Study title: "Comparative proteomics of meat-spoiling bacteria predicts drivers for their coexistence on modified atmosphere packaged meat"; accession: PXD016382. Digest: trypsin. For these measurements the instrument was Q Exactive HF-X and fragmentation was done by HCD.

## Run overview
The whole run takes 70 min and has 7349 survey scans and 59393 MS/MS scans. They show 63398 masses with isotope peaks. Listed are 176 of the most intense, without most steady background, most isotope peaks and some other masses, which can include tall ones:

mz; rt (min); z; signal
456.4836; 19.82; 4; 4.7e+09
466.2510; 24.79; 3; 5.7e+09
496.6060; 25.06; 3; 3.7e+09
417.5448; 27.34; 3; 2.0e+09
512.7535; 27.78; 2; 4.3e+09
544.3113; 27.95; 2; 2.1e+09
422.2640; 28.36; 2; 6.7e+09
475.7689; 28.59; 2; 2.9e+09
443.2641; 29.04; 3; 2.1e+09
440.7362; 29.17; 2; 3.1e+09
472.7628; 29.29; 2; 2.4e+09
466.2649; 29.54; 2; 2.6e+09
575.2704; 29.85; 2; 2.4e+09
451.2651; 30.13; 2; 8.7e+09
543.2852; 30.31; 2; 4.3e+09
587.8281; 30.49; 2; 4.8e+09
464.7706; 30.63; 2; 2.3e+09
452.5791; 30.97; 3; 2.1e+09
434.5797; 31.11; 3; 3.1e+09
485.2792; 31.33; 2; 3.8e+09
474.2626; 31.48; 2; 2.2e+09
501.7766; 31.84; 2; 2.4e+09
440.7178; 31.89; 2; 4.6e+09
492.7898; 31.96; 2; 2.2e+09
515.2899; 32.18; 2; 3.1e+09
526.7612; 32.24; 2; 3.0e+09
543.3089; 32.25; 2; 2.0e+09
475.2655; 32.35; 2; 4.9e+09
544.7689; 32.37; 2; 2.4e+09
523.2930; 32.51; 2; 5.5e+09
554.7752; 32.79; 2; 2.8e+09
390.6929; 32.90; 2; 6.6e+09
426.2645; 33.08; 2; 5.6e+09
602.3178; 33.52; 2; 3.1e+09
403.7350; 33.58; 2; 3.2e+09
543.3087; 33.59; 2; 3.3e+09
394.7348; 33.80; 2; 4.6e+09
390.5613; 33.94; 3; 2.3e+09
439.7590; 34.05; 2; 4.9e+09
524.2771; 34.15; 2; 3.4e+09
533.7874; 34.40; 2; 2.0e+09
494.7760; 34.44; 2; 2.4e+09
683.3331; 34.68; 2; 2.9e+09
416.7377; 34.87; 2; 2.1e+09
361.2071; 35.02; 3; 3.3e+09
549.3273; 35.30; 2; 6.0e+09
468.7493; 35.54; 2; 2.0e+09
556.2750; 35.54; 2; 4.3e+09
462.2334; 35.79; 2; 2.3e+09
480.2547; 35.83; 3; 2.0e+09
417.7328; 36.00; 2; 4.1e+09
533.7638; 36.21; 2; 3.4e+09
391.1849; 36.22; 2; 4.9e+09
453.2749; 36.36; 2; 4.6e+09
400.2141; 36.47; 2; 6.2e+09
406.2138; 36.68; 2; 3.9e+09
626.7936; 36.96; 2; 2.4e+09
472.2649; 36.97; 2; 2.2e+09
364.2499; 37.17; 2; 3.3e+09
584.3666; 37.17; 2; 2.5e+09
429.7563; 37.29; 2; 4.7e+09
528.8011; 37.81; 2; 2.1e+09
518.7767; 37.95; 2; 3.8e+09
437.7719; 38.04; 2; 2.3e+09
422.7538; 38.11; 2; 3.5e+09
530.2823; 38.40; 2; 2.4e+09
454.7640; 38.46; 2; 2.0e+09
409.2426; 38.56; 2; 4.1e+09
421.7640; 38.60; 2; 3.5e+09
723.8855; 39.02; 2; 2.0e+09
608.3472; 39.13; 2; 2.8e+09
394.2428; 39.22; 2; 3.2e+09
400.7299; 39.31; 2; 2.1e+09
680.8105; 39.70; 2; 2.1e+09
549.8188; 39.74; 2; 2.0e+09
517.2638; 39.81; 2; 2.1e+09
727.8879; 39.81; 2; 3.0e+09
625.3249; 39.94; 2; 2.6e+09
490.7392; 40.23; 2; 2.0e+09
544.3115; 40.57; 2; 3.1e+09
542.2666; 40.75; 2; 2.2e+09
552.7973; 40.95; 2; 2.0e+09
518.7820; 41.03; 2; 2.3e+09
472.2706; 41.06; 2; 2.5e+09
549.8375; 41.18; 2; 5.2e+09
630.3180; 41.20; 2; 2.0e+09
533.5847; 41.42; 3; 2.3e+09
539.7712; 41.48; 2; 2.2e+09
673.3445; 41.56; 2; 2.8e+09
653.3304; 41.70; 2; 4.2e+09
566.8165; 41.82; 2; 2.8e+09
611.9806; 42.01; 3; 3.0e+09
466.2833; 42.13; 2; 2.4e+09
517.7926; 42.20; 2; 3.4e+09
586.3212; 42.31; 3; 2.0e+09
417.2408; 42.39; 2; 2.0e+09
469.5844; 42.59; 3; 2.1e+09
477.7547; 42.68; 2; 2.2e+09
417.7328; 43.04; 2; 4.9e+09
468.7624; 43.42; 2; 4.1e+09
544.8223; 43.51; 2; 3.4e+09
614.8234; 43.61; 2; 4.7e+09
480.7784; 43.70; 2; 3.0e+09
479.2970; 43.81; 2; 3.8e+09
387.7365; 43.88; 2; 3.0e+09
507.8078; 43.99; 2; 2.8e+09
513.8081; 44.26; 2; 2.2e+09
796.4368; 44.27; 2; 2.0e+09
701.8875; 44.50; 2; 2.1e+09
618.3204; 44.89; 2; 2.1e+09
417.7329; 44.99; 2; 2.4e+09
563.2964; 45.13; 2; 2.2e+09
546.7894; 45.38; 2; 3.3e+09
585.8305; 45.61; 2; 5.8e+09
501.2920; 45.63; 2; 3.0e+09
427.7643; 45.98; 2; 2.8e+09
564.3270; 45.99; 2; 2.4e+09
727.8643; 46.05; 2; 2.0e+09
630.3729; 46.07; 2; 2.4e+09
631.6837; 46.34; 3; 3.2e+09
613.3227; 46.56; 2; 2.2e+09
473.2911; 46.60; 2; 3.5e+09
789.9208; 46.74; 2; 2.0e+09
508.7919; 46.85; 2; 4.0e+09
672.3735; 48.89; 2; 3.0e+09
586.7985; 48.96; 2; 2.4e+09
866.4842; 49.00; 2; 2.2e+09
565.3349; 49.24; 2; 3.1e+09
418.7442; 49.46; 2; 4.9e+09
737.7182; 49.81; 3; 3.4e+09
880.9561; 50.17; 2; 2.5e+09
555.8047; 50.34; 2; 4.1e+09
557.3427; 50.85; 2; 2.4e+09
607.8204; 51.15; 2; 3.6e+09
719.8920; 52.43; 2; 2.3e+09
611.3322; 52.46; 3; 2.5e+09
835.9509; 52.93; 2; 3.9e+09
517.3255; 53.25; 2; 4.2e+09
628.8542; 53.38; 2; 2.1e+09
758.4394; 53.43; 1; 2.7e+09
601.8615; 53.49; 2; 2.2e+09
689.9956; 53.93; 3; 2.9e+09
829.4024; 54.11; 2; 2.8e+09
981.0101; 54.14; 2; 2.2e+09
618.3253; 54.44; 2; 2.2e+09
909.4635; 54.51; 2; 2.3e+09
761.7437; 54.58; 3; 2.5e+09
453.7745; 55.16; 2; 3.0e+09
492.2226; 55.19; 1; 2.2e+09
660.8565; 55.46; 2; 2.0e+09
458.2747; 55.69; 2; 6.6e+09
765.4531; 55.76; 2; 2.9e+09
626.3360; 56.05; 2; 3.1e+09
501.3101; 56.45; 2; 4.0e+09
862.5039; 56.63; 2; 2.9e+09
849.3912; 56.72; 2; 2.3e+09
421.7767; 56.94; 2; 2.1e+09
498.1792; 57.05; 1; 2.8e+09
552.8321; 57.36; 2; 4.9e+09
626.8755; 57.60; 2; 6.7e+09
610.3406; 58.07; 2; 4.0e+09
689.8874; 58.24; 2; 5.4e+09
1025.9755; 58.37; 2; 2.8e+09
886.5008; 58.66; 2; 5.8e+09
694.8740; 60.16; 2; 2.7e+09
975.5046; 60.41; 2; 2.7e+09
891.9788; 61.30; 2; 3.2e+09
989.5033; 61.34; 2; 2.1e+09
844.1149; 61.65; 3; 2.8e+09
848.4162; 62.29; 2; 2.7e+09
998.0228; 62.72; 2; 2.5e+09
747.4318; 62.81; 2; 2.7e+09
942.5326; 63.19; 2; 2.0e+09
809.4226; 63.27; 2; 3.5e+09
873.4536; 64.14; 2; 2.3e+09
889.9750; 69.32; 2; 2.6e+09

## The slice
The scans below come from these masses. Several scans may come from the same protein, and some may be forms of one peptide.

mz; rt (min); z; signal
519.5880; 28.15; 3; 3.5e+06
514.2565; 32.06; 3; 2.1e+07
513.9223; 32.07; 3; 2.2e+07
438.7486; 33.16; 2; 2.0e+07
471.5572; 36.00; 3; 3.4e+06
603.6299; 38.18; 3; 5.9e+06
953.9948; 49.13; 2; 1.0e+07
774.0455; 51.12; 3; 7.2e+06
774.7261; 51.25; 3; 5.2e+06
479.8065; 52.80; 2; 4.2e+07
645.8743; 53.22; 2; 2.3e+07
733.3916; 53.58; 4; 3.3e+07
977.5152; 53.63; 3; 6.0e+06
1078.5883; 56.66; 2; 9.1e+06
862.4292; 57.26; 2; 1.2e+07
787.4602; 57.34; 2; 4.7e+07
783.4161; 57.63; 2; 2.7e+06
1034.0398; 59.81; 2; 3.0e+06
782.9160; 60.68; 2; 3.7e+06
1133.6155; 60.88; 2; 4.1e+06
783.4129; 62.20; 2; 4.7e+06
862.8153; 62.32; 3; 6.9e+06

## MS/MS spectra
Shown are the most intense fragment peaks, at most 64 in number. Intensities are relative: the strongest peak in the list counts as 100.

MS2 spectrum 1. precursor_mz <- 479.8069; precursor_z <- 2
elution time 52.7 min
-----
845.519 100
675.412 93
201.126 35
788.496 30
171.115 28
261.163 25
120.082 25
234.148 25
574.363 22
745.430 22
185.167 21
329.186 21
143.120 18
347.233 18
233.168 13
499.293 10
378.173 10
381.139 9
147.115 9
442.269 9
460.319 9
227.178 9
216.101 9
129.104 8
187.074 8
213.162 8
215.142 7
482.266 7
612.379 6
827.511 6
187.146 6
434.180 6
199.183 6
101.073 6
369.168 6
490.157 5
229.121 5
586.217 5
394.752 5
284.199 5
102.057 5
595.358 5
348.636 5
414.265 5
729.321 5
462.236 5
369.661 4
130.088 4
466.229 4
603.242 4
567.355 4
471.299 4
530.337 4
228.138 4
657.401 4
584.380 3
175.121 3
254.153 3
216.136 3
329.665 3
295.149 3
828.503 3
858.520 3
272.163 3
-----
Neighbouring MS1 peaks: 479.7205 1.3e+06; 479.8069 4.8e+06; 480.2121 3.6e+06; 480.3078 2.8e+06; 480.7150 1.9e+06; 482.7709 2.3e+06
Interpretation: LGITNLLSK [very strong]
Source protein: ABC transporter ATP-binding protein (C122C_1168, A0A9Q3XTB9)
Peak annotations: [(845.519, "y8"), (675.412, "y6"), (201.126, "int(LS)"), (788.496, "y7"), (171.115, "b2"), (234.148, "y2"), (574.363, "y5"), (329.186, "int(ITN)"), (143.120, "a2"), (347.233, "y3"), (499.293, "b5"), (147.115, "y1"), (442.269, "int(ITNL)"), (460.319, "y4"), (227.178, "int(LL)"), (216.101, "int(TN)"), (129.104, "y1-H2O"), (215.142, "int(IT)"), (482.266, "b5-NH3"), (612.379, "b6"), (827.511, "y8-H2O"), (187.146, "int(IT-CO)"), (199.183, "int(LL-CO)"), (394.752, "y7^2"), (284.199, "b3"), (595.358, "b6-NH3"), (130.088, "y1-NH3"), (471.299, "a5"), (228.138, "int(NL)"), (657.401, "y6-H2O"), (584.380, "a6"), (254.153, "int(GIT-H2O)"), (216.136, "y2-H2O"), (272.163, "int(GIT)")]

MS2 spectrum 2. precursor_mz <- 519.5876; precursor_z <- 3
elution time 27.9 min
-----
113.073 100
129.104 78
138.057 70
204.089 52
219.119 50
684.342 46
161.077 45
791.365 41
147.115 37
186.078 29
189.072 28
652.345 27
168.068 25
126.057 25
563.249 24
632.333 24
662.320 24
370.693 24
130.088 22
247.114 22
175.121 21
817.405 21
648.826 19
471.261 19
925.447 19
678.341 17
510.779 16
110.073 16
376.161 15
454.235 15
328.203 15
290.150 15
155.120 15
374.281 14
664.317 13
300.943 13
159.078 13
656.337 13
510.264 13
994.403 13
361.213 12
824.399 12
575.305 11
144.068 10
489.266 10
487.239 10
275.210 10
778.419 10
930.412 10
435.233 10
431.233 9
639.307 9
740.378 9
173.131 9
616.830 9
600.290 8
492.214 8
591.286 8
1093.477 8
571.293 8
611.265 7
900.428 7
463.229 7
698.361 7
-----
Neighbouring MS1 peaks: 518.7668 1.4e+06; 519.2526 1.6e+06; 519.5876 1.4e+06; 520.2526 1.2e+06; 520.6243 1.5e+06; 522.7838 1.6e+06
Interpretation: GMAM[Oxidation]EYRPDDVKK picked at isotope +1 [very strong]
Source protein: DUF1456 family protein (C122C_0519, A0A9Q3XU40)
Peak annotations: [(129.104, "y1-H2O"), (684.342, "y11^2"), (161.077, "a2"), (791.365, "b7-CH4SO"), (147.115, "y1"), (189.072, "b2"), (652.345, "y11-CH4SO^2"), (130.088, "y1-NH3"), (648.826, "y10^2"), (510.779, "y8^2"), (374.281, "y3"), (575.305, "y9^2"), (275.210, "y2")]

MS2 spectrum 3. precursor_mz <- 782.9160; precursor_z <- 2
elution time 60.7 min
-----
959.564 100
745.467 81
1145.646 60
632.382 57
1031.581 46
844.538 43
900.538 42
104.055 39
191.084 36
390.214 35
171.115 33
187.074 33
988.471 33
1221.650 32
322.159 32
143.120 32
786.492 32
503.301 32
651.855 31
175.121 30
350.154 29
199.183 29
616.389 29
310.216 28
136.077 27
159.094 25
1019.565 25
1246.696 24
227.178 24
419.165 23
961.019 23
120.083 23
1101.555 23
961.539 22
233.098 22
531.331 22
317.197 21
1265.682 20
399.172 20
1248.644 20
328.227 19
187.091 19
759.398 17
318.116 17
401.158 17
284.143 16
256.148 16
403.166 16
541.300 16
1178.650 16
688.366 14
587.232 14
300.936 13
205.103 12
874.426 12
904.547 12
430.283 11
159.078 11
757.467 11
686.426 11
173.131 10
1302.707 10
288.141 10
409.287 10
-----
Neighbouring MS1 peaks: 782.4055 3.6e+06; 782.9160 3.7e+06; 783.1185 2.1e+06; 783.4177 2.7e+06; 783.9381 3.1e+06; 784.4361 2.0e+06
Interpretation: GLESFMNGLIISQR [strong]
Source protein: DUF1456 family protein (C122C_0519, A0A9Q3XU40)
Peak annotations: [(1031.581, "y9"), (900.538, "y8"), (104.055, "immonium M"), (390.214, "y3"), (171.115, "b2"), (143.120, "a2"), (786.492, "y7"), (503.301, "y4"), (175.121, "y1"), (616.389, "y5"), (120.083, "immonium F"), (1265.682, "y11"), (1178.650, "y10")]
Likely interfering peptide: MMPWDFAAGQVLAK (2+, m/z 782.90): y7 686.426, y8 757.467, y10 1019.565, y12 1302.707

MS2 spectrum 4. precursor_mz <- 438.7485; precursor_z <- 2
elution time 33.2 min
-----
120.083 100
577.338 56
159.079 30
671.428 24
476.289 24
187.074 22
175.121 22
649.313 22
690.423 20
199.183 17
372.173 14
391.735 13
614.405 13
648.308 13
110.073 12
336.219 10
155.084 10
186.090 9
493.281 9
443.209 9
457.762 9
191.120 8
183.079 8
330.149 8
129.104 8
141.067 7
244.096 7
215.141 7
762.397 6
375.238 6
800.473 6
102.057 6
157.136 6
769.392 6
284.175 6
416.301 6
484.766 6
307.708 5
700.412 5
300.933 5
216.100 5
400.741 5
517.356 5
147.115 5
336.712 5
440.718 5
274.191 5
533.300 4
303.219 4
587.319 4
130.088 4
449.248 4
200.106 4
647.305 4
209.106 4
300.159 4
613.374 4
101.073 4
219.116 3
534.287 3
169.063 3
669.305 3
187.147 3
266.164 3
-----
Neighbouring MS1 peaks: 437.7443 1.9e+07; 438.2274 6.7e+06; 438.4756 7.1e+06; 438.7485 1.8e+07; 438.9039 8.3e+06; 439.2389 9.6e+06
Interpretation: DALTTTVR [very strong]
Source protein: VIT family protein (KIJ12_01215, A0A9Q3SU77)
Peak annotations: [(577.338, "y5"), (159.079, "a2"), (476.289, "y4"), (187.074, "b2"), (175.121, "y1"), (690.423, "y6"), (375.238, "y3"), (336.712, "y6-H2O^2"), (274.191, "y2"), (300.159, "b3"), (169.063, "b2-H2O")]

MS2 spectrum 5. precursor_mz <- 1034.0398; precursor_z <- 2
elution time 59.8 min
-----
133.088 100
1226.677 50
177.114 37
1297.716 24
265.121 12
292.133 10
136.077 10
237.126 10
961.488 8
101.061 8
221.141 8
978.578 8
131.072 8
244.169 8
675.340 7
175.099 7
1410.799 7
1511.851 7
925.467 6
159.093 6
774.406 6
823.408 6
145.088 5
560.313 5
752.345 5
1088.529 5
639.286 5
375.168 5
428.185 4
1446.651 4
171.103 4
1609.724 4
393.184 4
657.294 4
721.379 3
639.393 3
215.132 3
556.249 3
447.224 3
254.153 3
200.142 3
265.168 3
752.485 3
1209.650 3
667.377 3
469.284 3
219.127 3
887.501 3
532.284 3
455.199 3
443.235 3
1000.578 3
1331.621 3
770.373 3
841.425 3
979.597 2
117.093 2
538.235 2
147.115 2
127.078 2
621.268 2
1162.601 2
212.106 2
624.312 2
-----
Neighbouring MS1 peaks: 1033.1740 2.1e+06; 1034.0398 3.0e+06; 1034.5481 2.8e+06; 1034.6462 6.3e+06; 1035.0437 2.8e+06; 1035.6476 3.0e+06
Interpretation: TYYQTLAPELIVDLNGEK [strong]
Source protein: Cystathionine beta-synthase (C122C_0004, A0ABP2BBH4)
Peak annotations: [(1226.677, "y11"), (1297.716, "y12"), (265.121, "b2"), (136.077, "immonium Y"), (237.126, "a2"), (675.340, "y6"), (1410.799, "y13"), (1511.851, "y14"), (774.406, "y7"), (823.408, "b7-H2O"), (560.313, "y5"), (639.286, "b5-H2O"), (375.168, "int(YQT-H2O)"), (428.185, "b3"), (393.184, "int(YQT)"), (657.294, "b5"), (556.249, "b4"), (447.224, "y4"), (1209.650, "y11-NH3"), (667.377, "int(PELIVD)"), (887.501, "y8"), (455.199, "int(YYQ)"), (1000.578, "y9"), (770.373, "b6"), (841.425, "b7"), (538.235, "b4-H2O"), (147.115, "y1"), (1162.601, "b10-H2O")]

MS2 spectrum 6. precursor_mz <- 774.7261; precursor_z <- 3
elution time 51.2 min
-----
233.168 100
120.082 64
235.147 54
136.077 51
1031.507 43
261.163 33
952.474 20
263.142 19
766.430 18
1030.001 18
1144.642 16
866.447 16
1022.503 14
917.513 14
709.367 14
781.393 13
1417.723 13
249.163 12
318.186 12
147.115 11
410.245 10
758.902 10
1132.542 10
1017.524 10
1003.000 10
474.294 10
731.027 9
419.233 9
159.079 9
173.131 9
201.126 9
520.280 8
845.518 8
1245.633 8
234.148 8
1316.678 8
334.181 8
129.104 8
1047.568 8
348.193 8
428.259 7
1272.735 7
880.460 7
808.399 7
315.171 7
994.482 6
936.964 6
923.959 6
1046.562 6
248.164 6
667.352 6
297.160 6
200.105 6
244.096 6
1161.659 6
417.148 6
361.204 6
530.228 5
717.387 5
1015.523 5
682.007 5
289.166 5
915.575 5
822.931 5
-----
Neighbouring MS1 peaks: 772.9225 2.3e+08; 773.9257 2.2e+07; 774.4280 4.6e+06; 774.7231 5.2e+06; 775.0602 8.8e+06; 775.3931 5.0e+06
Interpretation: LFGTGDSQVTALDHVNFTANSK [very strong]
Source protein: ABC transporter ATP-binding protein (C122C_1168, A0A9Q3XTB9)
Peak annotations: [(233.168, "a2"), (120.082, "immonium F"), (1031.507, "y20^2"), (261.163, "b2"), (952.474, "b18^2"), (866.447, "y16^2"), (1022.503, "y20-H2O^2"), (709.367, "y13^2"), (781.393, "y7"), (1417.723, "y13"), (318.186, "b3"), (147.115, "y1"), (758.902, "y14^2"), (1132.542, "y10"), (1017.524, "y9"), (1003.000, "y19^2"), (419.233, "b4"), (159.079, "int(GT)"), (173.131, "int(VT-CO)"), (201.126, "int(VT)"), (520.280, "y5"), (1245.633, "y11"), (234.148, "y2"), (1316.678, "y12"), (334.181, "y6^2"), (129.104, "y1-H2O"), (348.193, "y3"), (880.460, "y8"), (315.171, "int(SQV)"), (994.482, "y19-NH3^2"), (923.959, "y17^2"), (667.352, "y6"), (297.160, "int(SQV-H2O)"), (822.931, "y15^2")]

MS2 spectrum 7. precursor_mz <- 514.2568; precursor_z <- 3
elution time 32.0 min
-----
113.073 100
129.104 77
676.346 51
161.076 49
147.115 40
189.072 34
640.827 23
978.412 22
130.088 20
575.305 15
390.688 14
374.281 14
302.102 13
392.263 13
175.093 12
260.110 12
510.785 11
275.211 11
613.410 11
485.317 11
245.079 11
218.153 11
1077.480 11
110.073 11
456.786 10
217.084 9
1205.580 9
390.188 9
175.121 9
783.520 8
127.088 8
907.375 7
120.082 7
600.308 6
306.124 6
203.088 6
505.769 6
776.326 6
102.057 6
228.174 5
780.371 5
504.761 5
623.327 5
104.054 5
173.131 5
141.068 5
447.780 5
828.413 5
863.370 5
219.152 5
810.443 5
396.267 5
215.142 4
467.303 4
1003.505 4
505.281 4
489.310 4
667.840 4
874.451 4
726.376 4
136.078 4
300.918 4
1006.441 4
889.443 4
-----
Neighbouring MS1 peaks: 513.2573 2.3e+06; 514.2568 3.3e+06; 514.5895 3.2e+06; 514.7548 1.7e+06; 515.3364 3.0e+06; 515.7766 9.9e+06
Interpretation: GMAMEYRPDDVKK picked at isotope +1 [very strong]
Source protein: DUF1456 family protein (C122C_0519, A0A9Q3XU40)
Peak annotations: [(129.104, "y1-H2O"), (676.346, "y11^2"), (161.076, "a2"), (147.115, "y1"), (189.072, "b2"), (640.827, "y10^2"), (130.088, "y1-NH3"), (575.305, "y9^2"), (374.281, "y3"), (260.110, "b3"), (510.785, "y8^2"), (275.211, "y2"), (102.057, "immonium E"), (104.054, "immonium M"), (489.310, "y4"), (136.078, "immonium Y")]

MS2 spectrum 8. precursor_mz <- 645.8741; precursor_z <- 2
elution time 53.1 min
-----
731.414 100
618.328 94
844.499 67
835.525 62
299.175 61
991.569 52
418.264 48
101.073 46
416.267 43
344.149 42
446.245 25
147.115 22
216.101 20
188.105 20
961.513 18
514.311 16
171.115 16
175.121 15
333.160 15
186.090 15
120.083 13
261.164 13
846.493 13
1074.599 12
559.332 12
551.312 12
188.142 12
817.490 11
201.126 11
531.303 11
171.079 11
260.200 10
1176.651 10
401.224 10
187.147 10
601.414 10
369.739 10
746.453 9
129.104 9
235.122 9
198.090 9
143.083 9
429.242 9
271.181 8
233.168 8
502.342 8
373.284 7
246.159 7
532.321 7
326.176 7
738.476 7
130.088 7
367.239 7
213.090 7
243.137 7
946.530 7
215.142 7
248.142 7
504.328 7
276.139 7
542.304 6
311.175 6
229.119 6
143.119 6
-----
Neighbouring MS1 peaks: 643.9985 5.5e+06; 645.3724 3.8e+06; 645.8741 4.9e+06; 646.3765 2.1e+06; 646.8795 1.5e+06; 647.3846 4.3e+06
Interpretation: LGQFLISDGIAR picked at isotope +1 [very strong]
Source protein: Cystathionine beta-synthase (C122C_0004, A0ABP2BBH4)
Peak annotations: [(731.414, "y7"), (618.328, "y6"), (844.499, "y8"), (299.175, "b3"), (991.569, "y9"), (101.073, "immonium Q"), (416.267, "y4"), (446.245, "b4"), (171.115, "b2"), (175.121, "y1"), (333.160, "int(GQF)"), (186.090, "int(GQ)"), (120.083, "immonium F"), (261.164, "int(FL)"), (559.332, "b5"), (551.312, "y10-H2O^2"), (201.126, "int(IS)"), (1176.651, "y11"), (429.242, "int(LISD)"), (271.181, "a3"), (233.168, "int(FL-CO)"), (246.159, "y2"), (248.142, "int(QF-CO)"), (276.139, "int(QF)"), (542.304, "b5-NH3"), (143.119, "a2")]

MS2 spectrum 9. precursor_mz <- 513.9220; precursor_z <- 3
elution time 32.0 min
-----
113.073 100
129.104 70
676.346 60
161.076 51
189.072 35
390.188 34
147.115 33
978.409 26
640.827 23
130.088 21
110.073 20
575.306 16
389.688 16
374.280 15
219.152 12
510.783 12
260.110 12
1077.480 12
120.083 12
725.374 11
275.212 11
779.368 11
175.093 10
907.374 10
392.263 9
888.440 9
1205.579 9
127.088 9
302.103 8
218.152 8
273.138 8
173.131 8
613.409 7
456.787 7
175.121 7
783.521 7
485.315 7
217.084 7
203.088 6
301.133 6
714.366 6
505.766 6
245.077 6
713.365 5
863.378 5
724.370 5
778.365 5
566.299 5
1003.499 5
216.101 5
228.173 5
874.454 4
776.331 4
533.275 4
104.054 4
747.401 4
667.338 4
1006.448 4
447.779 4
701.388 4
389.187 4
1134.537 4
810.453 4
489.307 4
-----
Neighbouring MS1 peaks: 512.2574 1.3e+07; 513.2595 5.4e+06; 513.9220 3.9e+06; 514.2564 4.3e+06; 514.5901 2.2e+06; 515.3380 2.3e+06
Interpretation: GMAMEYRPDDVKK [very strong]
Source protein: DUF1456 family protein (C122C_0519, A0A9Q3XU40)
Peak annotations: [(129.104, "y1-H2O"), (676.346, "y11^2"), (161.076, "a2"), (189.072, "b2"), (147.115, "y1"), (640.827, "y10^2"), (130.088, "y1-NH3"), (575.306, "y9^2"), (374.280, "y3"), (510.783, "y8^2"), (260.110, "b3"), (275.212, "y2"), (566.299, "y9-H2O^2"), (104.054, "immonium M"), (667.338, "y11-H2O^2"), (701.388, "y6"), (489.307, "y4")]

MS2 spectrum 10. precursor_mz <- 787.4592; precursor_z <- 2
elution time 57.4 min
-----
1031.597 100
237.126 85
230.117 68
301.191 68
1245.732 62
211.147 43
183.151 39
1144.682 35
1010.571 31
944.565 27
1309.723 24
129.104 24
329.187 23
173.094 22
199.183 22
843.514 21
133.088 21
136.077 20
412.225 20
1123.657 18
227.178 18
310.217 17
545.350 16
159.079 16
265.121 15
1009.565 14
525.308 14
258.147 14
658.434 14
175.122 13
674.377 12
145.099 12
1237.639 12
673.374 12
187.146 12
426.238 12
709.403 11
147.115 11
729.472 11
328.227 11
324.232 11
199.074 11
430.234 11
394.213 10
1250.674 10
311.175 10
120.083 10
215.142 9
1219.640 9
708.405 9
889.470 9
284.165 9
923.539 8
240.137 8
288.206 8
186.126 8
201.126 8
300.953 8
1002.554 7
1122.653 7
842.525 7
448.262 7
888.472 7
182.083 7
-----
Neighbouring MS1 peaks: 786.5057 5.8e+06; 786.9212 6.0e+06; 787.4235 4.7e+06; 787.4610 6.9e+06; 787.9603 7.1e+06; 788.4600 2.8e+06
Interpretation: TAGVTISTNALSAVLR [very strong]
Source protein: DUF1456 family protein (C122C_0519, A0A9Q3XU40)
Peak annotations: [(1031.597, "y10"), (230.117, "b3"), (301.191, "a4"), (1245.732, "y12"), (1144.682, "y11"), (944.565, "y9"), (329.187, "b4"), (173.094, "b2"), (843.514, "y8"), (412.225, "b5-H2O"), (545.350, "y5"), (525.308, "b6-H2O"), (258.147, "int(GVT)"), (658.434, "y6"), (175.122, "y1"), (145.099, "a2"), (729.472, "y7"), (430.234, "b5"), (311.175, "b4-H2O"), (240.137, "int(GVT-H2O)"), (288.206, "y2")]

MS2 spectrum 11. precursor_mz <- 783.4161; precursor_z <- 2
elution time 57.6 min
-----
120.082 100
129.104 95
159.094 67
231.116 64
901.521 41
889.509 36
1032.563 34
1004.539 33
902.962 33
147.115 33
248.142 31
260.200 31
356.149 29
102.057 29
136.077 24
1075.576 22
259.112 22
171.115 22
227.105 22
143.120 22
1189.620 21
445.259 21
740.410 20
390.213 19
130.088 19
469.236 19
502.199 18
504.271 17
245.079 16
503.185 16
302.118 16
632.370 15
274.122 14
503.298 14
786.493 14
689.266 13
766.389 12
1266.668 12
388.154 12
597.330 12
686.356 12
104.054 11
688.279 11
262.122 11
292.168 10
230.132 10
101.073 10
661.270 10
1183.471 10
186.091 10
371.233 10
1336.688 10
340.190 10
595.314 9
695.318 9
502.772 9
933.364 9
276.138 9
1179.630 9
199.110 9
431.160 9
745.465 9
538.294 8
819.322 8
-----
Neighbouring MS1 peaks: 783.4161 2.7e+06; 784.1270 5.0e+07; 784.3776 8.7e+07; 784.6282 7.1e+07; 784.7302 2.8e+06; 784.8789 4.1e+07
Against scan 3, this peptide measures about 1.00 Da heavier. Recurring here: that scan's b2, y3, y4 and y7. Moved by the same mass: that scan's y8 to 901.521, y9 to 1032.563, y10 to 1179.630, y11 to 1266.668.
Interpretation: GLESFMN[Deamidated]GLIISQR [very strong]
Source protein: DUF1456 family protein (C122C_0519, A0A9Q3XU40)
Peak annotations: [(120.082, "immonium F"), (901.521, "y8"), (1032.563, "y9"), (102.057, "immonium E"), (171.115, "b2"), (143.120, "a2"), (390.213, "y3"), (503.298, "y4"), (786.493, "y7"), (1266.668, "y11"), (104.054, "immonium M"), (101.073, "immonium Q"), (1179.630, "y10")]

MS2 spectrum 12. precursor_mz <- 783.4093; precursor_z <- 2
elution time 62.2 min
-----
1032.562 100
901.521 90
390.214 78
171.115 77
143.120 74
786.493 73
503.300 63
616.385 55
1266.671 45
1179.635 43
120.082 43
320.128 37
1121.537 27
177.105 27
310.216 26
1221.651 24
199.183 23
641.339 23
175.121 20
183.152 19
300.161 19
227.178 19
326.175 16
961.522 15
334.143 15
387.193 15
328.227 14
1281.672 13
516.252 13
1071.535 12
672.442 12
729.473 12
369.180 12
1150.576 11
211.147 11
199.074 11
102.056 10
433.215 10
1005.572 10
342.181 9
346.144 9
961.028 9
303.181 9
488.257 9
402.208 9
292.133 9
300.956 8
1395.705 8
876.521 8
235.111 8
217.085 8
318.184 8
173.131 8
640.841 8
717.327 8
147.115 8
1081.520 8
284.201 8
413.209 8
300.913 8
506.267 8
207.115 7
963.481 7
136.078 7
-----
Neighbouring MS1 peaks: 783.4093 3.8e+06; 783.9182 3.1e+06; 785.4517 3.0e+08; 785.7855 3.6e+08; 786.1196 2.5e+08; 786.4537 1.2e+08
The same precursor as scan 11, but 5 min later. Shared peaks include that scan's b2, y3, y4, y7, y8, y9, y10 and y11.
Interpretation: GLESFMN[Deamidated]GLIISQR [very strong]
Source protein: DUF1456 family protein (C122C_0519, A0A9Q3XU40)
Peak annotations: [(1032.562, "y9"), (901.521, "y8"), (390.214, "y3"), (171.115, "b2"), (143.120, "a2"), (786.493, "y7"), (503.300, "y4"), (616.385, "y5"), (1266.671, "y11"), (1179.635, "y10"), (120.082, "immonium F"), (199.183, "int(LI-CO)"), (175.121, "y1"), (300.161, "b3"), (227.178, "int(LI)"), (387.193, "b4"), (516.252, "b5-H2O"), (729.473, "y6"), (369.180, "b4-H2O"), (199.074, "int(ES-H2O)"), (102.056, "immonium E"), (303.181, "y2"), (1395.705, "y12"), (235.111, "int(SF)"), (217.085, "int(ES)"), (284.201, "int(GLI)"), (207.115, "int(SF-CO)")]

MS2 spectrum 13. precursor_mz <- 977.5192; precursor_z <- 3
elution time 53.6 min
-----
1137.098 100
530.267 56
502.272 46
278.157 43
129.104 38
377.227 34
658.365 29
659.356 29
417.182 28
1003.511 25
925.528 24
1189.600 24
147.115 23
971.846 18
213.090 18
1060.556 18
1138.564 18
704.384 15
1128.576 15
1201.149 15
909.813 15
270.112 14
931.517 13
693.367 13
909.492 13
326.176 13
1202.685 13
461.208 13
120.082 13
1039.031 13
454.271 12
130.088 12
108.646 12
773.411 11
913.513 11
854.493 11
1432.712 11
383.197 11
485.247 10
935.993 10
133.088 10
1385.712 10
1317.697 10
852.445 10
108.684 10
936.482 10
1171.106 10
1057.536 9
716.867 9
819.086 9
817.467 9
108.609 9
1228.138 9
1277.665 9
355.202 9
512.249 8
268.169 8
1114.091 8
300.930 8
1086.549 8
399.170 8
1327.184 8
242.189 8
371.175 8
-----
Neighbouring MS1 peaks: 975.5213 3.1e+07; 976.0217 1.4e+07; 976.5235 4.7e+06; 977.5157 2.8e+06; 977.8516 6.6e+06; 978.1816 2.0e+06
Interpretation: FGPDLKPVAPTFDIDKEENINNVVMK [very strong]
Source protein: DUF1456 family protein (C122C_0519, A0A9Q3XU40)
Peak annotations: [(1137.098, "y20^2"), (530.267, "b5"), (502.272, "a5"), (278.157, "y2"), (129.104, "y1-H2O"), (377.227, "y3"), (658.365, "b6"), (659.356, "y11^2"), (417.182, "b4"), (1003.511, "y17^2"), (925.528, "b9"), (1189.600, "y10"), (147.115, "y1"), (971.846, "prec-NH3^3"), (213.090, "int(PD)"), (1060.556, "y9"), (704.384, "y6"), (1128.576, "y20-NH3^2"), (1201.149, "y21^2"), (270.112, "int(GPD)"), (931.517, "y8"), (693.367, "b13^2"), (326.176, "int(PDL)"), (461.208, "int(PTFD)"), (120.082, "immonium F"), (1039.031, "y18^2"), (454.271, "int(PDLK)"), (130.088, "y1-NH3"), (773.411, "y13^2"), (854.493, "b8"), (1432.712, "y12"), (383.197, "int(GPDL)"), (935.993, "b17^2"), (1385.712, "b13"), (1317.697, "y11"), (1171.106, "b21^2"), (1057.536, "b19^2"), (716.867, "y12^2"), (817.467, "y7"), (1228.138, "b22^2"), (1277.665, "b23^2"), (512.249, "b5-H2O"), (268.169, "int(PVA)"), (1114.091, "b20^2"), (399.170, "b4-H2O"), (1327.184, "b24^2"), (242.189, "int(LK)")]

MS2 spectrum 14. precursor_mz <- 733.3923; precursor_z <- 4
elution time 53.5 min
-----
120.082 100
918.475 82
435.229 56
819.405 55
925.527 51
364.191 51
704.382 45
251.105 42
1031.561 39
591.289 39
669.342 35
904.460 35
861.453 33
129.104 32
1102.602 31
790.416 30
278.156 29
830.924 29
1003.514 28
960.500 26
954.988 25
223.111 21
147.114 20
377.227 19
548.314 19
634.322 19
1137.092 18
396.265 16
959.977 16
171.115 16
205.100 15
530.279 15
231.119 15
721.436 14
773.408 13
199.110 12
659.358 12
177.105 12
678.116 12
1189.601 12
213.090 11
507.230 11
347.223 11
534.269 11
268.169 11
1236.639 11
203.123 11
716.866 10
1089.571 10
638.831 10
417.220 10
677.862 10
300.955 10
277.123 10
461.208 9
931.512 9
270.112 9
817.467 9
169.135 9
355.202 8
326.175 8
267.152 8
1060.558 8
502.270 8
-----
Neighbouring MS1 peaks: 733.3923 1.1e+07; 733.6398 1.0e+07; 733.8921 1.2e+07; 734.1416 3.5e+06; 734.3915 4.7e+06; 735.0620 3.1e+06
Same neutral mass as scan 13, at another charge and at about the same time. Recurring here: that scan's y8, y9, y10, y11^2, y12^2, y13^2, y17^2 and y20^2.
Interpretation: FGPDLKPVAPTFDIDKEENINNVVMK [very strong]
Source protein: DUF1456 family protein (C122C_0519, A0A9Q3XU40)
Peak annotations: [(120.082, "immonium F"), (925.527, "b9"), (704.382, "y6"), (669.342, "y17^3"), (904.460, "y15^2"), (129.104, "y1-H2O"), (278.156, "y2"), (830.924, "y14^2"), (1003.514, "y17^2"), (954.988, "y16^2"), (147.114, "y1"), (377.227, "y3"), (1137.092, "y20^2"), (396.265, "int(KPVA)"), (205.100, "b2"), (773.408, "y13^2"), (659.358, "y11^2"), (177.105, "a2"), (1189.601, "y10"), (268.169, "int(PVA)"), (716.866, "y12^2"), (417.220, "int(APTF)"), (461.208, "int(PTFD)"), (931.512, "y8"), (270.112, "int(GPD)"), (817.467, "y7"), (326.175, "int(PDL)"), (1060.558, "y9")]
Likely interfering peptide: VMFEVAGVSEATAR (2+, m/z 733.88): b2 231.119, b4 507.230, y6 634.322, y8 790.416, y9 861.453, y11 1089.571, y12 1236.639

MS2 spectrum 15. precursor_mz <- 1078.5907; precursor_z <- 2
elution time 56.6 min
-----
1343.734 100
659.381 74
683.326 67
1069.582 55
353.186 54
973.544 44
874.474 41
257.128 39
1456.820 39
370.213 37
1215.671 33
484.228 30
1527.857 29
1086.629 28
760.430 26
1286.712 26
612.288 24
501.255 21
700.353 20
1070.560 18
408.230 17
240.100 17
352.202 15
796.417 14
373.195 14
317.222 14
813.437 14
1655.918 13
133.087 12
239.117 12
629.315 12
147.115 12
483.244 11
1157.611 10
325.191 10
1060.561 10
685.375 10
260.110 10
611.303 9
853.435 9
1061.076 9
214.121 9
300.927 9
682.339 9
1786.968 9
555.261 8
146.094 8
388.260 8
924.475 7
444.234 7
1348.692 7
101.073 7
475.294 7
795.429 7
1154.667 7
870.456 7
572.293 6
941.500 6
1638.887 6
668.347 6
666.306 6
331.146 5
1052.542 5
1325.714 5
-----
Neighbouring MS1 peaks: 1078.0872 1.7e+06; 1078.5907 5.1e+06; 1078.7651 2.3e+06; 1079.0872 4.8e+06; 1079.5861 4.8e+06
Interpretation: QQLMQALGAEIVNTPSSAGIK [very strong]
Source protein: Cystathionine beta-synthase (C122C_0004, A0ABP2BBH4)
Peak annotations: [(1343.734, "y14"), (659.381, "y7"), (683.326, "b6-NH3"), (1069.582, "prec-H2O^2"), (353.186, "b3-NH3"), (973.544, "y10"), (874.474, "y9"), (257.128, "b2"), (1456.820, "y15"), (370.213, "b3"), (1215.671, "y12"), (484.228, "b4-NH3"), (1527.857, "y16"), (1086.629, "y11"), (760.430, "y8"), (1286.712, "y13"), (612.288, "b5-NH3"), (501.255, "b4"), (700.353, "b6"), (240.100, "b2-NH3"), (352.202, "b3-H2O"), (796.417, "b7-NH3"), (373.195, "int(QLM)"), (317.222, "y3"), (813.437, "b7"), (1655.918, "y17"), (239.117, "b2-H2O"), (629.315, "b5"), (147.115, "y1"), (483.244, "b4-H2O"), (260.110, "int(MQ)"), (611.303, "b5-H2O"), (853.435, "b8-NH3"), (214.121, "int(VN)"), (682.339, "b6-H2O"), (1786.968, "y18"), (388.260, "y4"), (924.475, "b9-NH3"), (444.234, "int(LMQA)"), (101.073, "a1"), (475.294, "y5"), (795.429, "b7-H2O"), (870.456, "b8"), (941.500, "b9"), (1638.887, "y17-NH3"), (331.146, "int(MQA)"), (1052.542, "b10-H2O"), (1325.714, "y14-H2O")]

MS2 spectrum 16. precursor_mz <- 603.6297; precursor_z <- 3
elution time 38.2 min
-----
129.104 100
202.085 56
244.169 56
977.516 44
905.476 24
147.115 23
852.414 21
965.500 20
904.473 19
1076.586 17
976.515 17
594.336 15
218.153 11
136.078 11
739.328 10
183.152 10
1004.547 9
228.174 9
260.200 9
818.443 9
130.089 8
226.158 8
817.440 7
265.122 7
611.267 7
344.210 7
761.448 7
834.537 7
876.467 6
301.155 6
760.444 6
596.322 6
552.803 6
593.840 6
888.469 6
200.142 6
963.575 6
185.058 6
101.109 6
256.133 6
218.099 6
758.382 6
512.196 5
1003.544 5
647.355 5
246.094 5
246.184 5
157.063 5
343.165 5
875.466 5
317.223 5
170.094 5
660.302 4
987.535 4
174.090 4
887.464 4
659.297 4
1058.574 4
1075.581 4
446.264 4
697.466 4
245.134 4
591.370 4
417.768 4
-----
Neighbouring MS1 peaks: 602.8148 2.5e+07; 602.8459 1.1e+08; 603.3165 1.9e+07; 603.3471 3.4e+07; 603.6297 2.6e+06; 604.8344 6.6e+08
Interpretation: unidentified

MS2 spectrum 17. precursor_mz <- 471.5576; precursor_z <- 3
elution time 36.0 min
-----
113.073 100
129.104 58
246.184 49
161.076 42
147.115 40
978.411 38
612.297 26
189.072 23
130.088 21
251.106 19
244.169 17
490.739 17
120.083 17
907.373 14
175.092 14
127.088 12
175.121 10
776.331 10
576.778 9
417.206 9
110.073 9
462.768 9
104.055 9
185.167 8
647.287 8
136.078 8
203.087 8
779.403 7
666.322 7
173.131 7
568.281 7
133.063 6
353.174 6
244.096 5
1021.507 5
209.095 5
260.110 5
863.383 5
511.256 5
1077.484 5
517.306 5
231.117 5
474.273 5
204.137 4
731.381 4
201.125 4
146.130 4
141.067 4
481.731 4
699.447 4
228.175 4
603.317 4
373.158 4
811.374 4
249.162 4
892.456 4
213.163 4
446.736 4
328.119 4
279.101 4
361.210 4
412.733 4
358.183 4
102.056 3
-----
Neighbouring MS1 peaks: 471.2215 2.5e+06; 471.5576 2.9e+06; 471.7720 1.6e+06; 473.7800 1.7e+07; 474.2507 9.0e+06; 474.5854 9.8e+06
Interpretation: GMAMEYRPDDVK picked at isotope +1 [very strong]
Source protein: DUF1456 family protein (C122C_0519, A0A9Q3XU40)
Peak annotations: [(129.104, "y1-H2O"), (246.184, "y2"), (161.076, "a2"), (147.115, "y1"), (612.297, "y10^2"), (189.072, "b2"), (130.088, "y1-NH3"), (576.778, "y9^2"), (104.055, "immonium M"), (136.078, "immonium Y"), (1021.507, "y8"), (260.110, "b3"), (511.256, "y8^2"), (228.175, "y2-H2O"), (892.456, "y7"), (446.736, "y7^2"), (328.119, "int(PDD)"), (361.210, "y3"), (102.056, "immonium E")]

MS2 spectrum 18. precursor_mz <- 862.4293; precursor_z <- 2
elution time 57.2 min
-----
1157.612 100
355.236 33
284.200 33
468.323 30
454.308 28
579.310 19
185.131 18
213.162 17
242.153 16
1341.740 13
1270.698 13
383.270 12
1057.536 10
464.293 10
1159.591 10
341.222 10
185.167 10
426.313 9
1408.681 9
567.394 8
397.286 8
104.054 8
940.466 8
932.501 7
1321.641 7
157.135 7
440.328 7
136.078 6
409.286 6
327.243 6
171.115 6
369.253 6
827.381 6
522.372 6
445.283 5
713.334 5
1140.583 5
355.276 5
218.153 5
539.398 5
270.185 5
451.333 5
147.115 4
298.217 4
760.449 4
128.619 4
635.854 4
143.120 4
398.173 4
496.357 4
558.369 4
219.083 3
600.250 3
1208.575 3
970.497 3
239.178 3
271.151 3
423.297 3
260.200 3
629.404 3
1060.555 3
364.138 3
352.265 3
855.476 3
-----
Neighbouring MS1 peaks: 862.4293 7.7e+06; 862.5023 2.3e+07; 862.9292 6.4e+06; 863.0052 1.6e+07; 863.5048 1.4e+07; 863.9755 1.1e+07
Interpretation: IAMSYTSDDYIGFLK [strong]
Source protein: DUF1456 family protein (C122C_0519, A0A9Q3XU40)
Peak annotations: [(185.131, "b2"), (1057.536, "y9"), (464.293, "y4"), (1408.681, "y12"), (104.054, "immonium M"), (1321.641, "y11"), (157.135, "a2"), (136.078, "immonium Y"), (1140.583, "y10-H2O"), (147.115, "y1"), (970.497, "y8"), (260.200, "y2"), (855.476, "y7")]
Likely interfering peptide: LVAVALPQGDMALNIAK (2+, m/z 862.50): b2 213.162, y2 218.153, b3 284.200, b4 383.270, y4 445.283, b5 454.308, y5 558.369, b6 567.394, y6 629.404, y7 760.449, y9 932.501, y10 1060.555, y11 1157.612, y12 1270.698, y13 1341.740

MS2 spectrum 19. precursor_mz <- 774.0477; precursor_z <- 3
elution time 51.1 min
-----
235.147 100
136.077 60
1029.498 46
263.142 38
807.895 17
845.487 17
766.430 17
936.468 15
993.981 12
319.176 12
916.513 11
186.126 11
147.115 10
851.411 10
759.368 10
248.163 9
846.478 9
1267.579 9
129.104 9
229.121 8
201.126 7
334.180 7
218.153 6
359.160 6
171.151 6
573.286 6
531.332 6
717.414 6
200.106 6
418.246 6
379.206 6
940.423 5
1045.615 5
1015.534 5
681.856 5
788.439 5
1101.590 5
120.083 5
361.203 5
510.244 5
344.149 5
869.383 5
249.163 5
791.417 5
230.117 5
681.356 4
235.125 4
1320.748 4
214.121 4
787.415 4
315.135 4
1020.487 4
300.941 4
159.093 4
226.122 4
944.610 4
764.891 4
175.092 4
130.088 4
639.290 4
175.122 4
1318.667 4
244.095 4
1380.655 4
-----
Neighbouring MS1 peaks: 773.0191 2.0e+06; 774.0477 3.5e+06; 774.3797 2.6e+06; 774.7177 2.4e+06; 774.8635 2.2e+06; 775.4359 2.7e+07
Interpretation: YVADGISPHLAQQATEEMMTK [very strong]
Source protein: VIT family protein (KIJ12_01215, A0A9Q3SU77)
Peak annotations: [(235.147, "a2"), (136.077, "immonium Y"), (1029.498, "y19^2"), (263.142, "b2"), (807.895, "y14^2"), (936.468, "y17^2"), (993.981, "y18^2"), (147.115, "y1"), (851.411, "y15^2"), (759.368, "y13^2"), (248.163, "y2"), (1267.579, "y11"), (129.104, "y1-H2O"), (201.126, "int(IS)"), (334.180, "b3"), (200.106, "int(AQ)"), (379.206, "y3"), (940.423, "y8"), (681.856, "b13-H2O^2"), (510.244, "y4"), (869.383, "y7"), (1020.487, "y19-H2O^2"), (130.088, "y1-NH3"), (639.290, "y5"), (244.095, "int(ADG)"), (1380.655, "y12")]

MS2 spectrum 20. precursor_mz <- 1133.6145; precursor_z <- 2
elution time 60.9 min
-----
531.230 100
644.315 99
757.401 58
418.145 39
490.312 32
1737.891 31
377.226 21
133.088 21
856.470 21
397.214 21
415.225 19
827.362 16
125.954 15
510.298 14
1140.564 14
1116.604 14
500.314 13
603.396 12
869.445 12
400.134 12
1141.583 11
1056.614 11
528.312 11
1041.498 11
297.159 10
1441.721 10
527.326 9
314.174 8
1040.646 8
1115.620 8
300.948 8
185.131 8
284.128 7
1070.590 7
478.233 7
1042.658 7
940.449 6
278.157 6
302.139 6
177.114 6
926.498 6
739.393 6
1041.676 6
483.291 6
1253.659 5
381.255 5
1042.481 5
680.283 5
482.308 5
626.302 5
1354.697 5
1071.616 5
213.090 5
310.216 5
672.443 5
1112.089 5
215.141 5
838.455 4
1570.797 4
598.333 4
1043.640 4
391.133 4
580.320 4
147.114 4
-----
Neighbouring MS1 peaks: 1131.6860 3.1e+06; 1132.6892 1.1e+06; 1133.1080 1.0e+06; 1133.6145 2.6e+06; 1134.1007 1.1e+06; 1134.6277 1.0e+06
Interpretation: LAETLPAQSTIVTIFSDSSER picked at isotope +1 [strong]
Source protein: Cystathionine beta-synthase (C122C_0004, A0ABP2BBH4)
Peak annotations: [(1737.891, "y16"), (397.214, "b4-H2O"), (415.225, "b4"), (827.362, "y7"), (510.298, "b5-H2O"), (1140.564, "y10"), (500.314, "a5"), (869.445, "y16^2"), (528.312, "b5"), (1041.498, "y9"), (297.159, "int(PAQ)"), (1441.721, "y13"), (314.174, "b3"), (185.131, "b2"), (284.128, "int(AET-H2O)"), (478.233, "y4"), (940.449, "y8"), (302.139, "int(AET)"), (1253.659, "y11"), (680.283, "y6"), (1354.697, "y12")]

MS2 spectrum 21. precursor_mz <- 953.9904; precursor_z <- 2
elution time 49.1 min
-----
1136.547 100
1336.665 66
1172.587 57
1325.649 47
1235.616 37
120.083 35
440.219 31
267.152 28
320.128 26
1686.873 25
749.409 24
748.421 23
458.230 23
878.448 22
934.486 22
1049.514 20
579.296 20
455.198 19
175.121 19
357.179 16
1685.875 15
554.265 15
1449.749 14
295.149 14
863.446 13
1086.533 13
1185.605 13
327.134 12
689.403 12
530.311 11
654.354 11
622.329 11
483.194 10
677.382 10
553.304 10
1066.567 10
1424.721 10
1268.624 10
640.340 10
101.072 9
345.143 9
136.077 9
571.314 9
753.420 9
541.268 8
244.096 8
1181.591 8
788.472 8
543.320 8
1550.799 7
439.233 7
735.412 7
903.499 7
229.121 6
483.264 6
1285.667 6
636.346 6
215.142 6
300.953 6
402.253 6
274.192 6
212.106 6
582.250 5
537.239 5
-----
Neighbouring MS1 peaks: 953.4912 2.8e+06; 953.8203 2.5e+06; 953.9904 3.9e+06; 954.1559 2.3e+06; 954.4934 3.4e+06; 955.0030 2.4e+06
Interpretation: IDQTLTVSDADAFQQVR [very strong]
Source protein: Cystathionine beta-synthase (C122C_0004, A0ABP2BBH4)
Peak annotations: [(1136.547, "y10"), (1336.665, "y12"), (1235.616, "y11"), (120.083, "immonium F"), (440.219, "b4-H2O"), (748.421, "y6"), (458.230, "b4"), (934.486, "y8"), (1049.514, "y9"), (175.121, "y1"), (357.179, "b3"), (1449.749, "y13"), (863.446, "y7"), (327.134, "int(DQT-H2O)"), (530.311, "y4"), (654.354, "b6-H2O"), (677.382, "y5"), (553.304, "b5-H2O"), (101.072, "immonium Q"), (345.143, "int(DQT)"), (571.314, "b5"), (753.420, "b7-H2O"), (244.096, "int(DQ)"), (543.320, "a5"), (1550.799, "y14"), (229.121, "b2"), (215.142, "int(TL)"), (402.253, "y3"), (274.192, "y2")]
Likely interfering peptide: FGDYVGSDYDVTATQLR (2+, m/z 953.95): b3 320.128, b4 483.194, y6 689.403, y7 788.472, y8 903.499, y9 1066.567, y10 1181.591, y11 1268.624, y12 1325.649, y13 1424.721

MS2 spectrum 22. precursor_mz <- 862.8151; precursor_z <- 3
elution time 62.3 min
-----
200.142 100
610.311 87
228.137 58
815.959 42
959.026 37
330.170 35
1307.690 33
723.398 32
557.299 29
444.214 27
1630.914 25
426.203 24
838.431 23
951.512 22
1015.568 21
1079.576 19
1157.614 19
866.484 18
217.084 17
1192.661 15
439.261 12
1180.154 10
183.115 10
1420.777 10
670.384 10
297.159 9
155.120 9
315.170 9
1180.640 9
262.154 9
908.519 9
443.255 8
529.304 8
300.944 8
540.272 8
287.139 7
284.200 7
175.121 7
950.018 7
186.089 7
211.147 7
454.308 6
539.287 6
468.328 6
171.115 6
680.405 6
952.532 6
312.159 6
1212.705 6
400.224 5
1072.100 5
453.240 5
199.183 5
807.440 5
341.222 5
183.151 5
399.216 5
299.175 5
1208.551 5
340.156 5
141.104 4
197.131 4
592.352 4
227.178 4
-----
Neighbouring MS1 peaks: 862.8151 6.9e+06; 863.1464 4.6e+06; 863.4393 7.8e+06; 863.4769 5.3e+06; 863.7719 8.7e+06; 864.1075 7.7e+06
Interpretation: NISELIGQTPLIDLQLDIPNHSR [very strong]
Source protein: Cystathionine beta-synthase (C122C_0004, A0ABP2BBH4)
Peak annotations: [(200.142, "a2"), (610.311, "y5"), (228.137, "b2"), (815.959, "y14^2"), (959.026, "y17^2"), (330.170, "int(ISE)"), (1307.690, "y11"), (723.398, "y6"), (557.299, "b5"), (444.214, "b4"), (1630.914, "y14"), (426.203, "b4-H2O"), (838.431, "y7"), (951.512, "y8"), (1015.568, "y18^2"), (1079.576, "y9"), (866.484, "y15^2"), (217.084, "int(SE)"), (1192.661, "y10"), (439.261, "int(PLID)"), (1180.154, "y21^2"), (1420.777, "y12"), (670.384, "b6"), (297.159, "b3-H2O"), (315.170, "b3"), (262.154, "y2"), (443.255, "int(ISEL)"), (529.304, "a5"), (540.272, "b5-NH3"), (287.139, "int(GQT)"), (284.200, "int(LIG)"), (175.121, "y1"), (950.018, "y17-H2O^2"), (186.089, "int(GQ)"), (211.147, "int(PL)"), (539.287, "b5-H2O"), (171.115, "int(IG)"), (680.405, "int(PLIDLQ)"), (312.159, "int(ISE-H2O)"), (400.224, "int(IGQT)"), (1072.100, "y19^2"), (199.183, "int(LI-CO)"), (807.440, "y14-NH3^2"), (183.151, "int(PL-CO)"), (399.216, "y3"), (299.175, "int(IGQ)"), (227.178, "int(LI)")]

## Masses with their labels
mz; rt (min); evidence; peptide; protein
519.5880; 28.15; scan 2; GMAM[Oxidation]EYRPDDVKK picked at isotope +1; DUF1456 family protein (A0A9Q3XU40)
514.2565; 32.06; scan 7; GMAMEYRPDDVKK picked at isotope +1; DUF1456 family protein (A0A9Q3XU40)
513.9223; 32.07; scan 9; GMAMEYRPDDVKK; DUF1456 family protein (A0A9Q3XU40)
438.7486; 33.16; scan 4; DALTTTVR; VIT family protein (A0A9Q3SU77)
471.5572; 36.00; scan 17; GMAMEYRPDDVK picked at isotope +1; DUF1456 family protein (A0A9Q3XU40)
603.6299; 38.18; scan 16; unknown; -
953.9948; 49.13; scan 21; IDQTLTVSDADAFQQVR; Cystathionine beta-synthase (A0ABP2BBH4)
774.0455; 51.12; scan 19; YVADGISPHLAQQATEEMMTK; VIT family protein (A0A9Q3SU77)
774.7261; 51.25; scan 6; LFGTGDSQVTALDHVNFTANSK; ABC transporter ATP-binding protein (A0A9Q3XTB9)
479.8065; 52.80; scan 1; LGITNLLSK; ABC transporter ATP-binding protein (A0A9Q3XTB9)
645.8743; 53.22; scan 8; LGQFLISDGIAR picked at isotope +1; Cystathionine beta-synthase (A0ABP2BBH4)
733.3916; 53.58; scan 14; FGPDLKPVAPTFDIDKEENINNVVMK; DUF1456 family protein (A0A9Q3XU40)
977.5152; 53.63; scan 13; FGPDLKPVAPTFDIDKEENINNVVMK; DUF1456 family protein (A0A9Q3XU40)
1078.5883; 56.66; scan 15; QQLMQALGAEIVNTPSSAGIK; Cystathionine beta-synthase (A0ABP2BBH4)
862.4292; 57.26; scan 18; IAMSYTSDDYIGFLK; DUF1456 family protein (A0A9Q3XU40)
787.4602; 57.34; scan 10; TAGVTISTNALSAVLR; DUF1456 family protein (A0A9Q3XU40)
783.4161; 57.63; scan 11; GLESFMN[Deamidated]GLIISQR; DUF1456 family protein (A0A9Q3XU40)
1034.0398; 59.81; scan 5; TYYQTLAPELIVDLNGEK; Cystathionine beta-synthase (A0ABP2BBH4)
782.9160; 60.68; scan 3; GLESFMNGLIISQR; DUF1456 family protein (A0A9Q3XU40)
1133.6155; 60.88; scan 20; LAETLPAQSTIVTIFSDSSER picked at isotope +1; Cystathionine beta-synthase (A0ABP2BBH4)
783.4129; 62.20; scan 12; GLESFMN[Deamidated]GLIISQR; DUF1456 family protein (A0A9Q3XU40)
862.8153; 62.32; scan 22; NISELIGQTPLIDLQLDIPNHSR; Cystathionine beta-synthase (A0ABP2BBH4)

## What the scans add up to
- Scans 1 and 6: 2 peptides of ABC transporter ATP-binding protein (C122C_1168, A0A9Q3XTB9). These scans cover residues 12-33 and 130-138 of its 223 residues.
- Scans 2, 3, 7, 9, 10, 11, 12, 13, 14, 17 and 18: 6 peptides of DUF1456 family protein (C122C_0519, A0A9Q3XU40). These scans cover residues 58-71, 75-100, 104-134 and 155-167 of its 171 residues.
- Scans 4 and 19: 2 peptides of VIT family protein (KIJ12_01215, A0A9Q3SU77). These scans cover residues 100-128 of its 224 residues.
- Scans 5, 8, 15, 20, 21 and 22: 6 peptides of Cystathionine beta-synthase (C122C_0004, A0ABP2BBH4). These scans cover residues 5-27, 45-56, 101-121, 151-168, 235-251 and 275-295 of its 304 residues.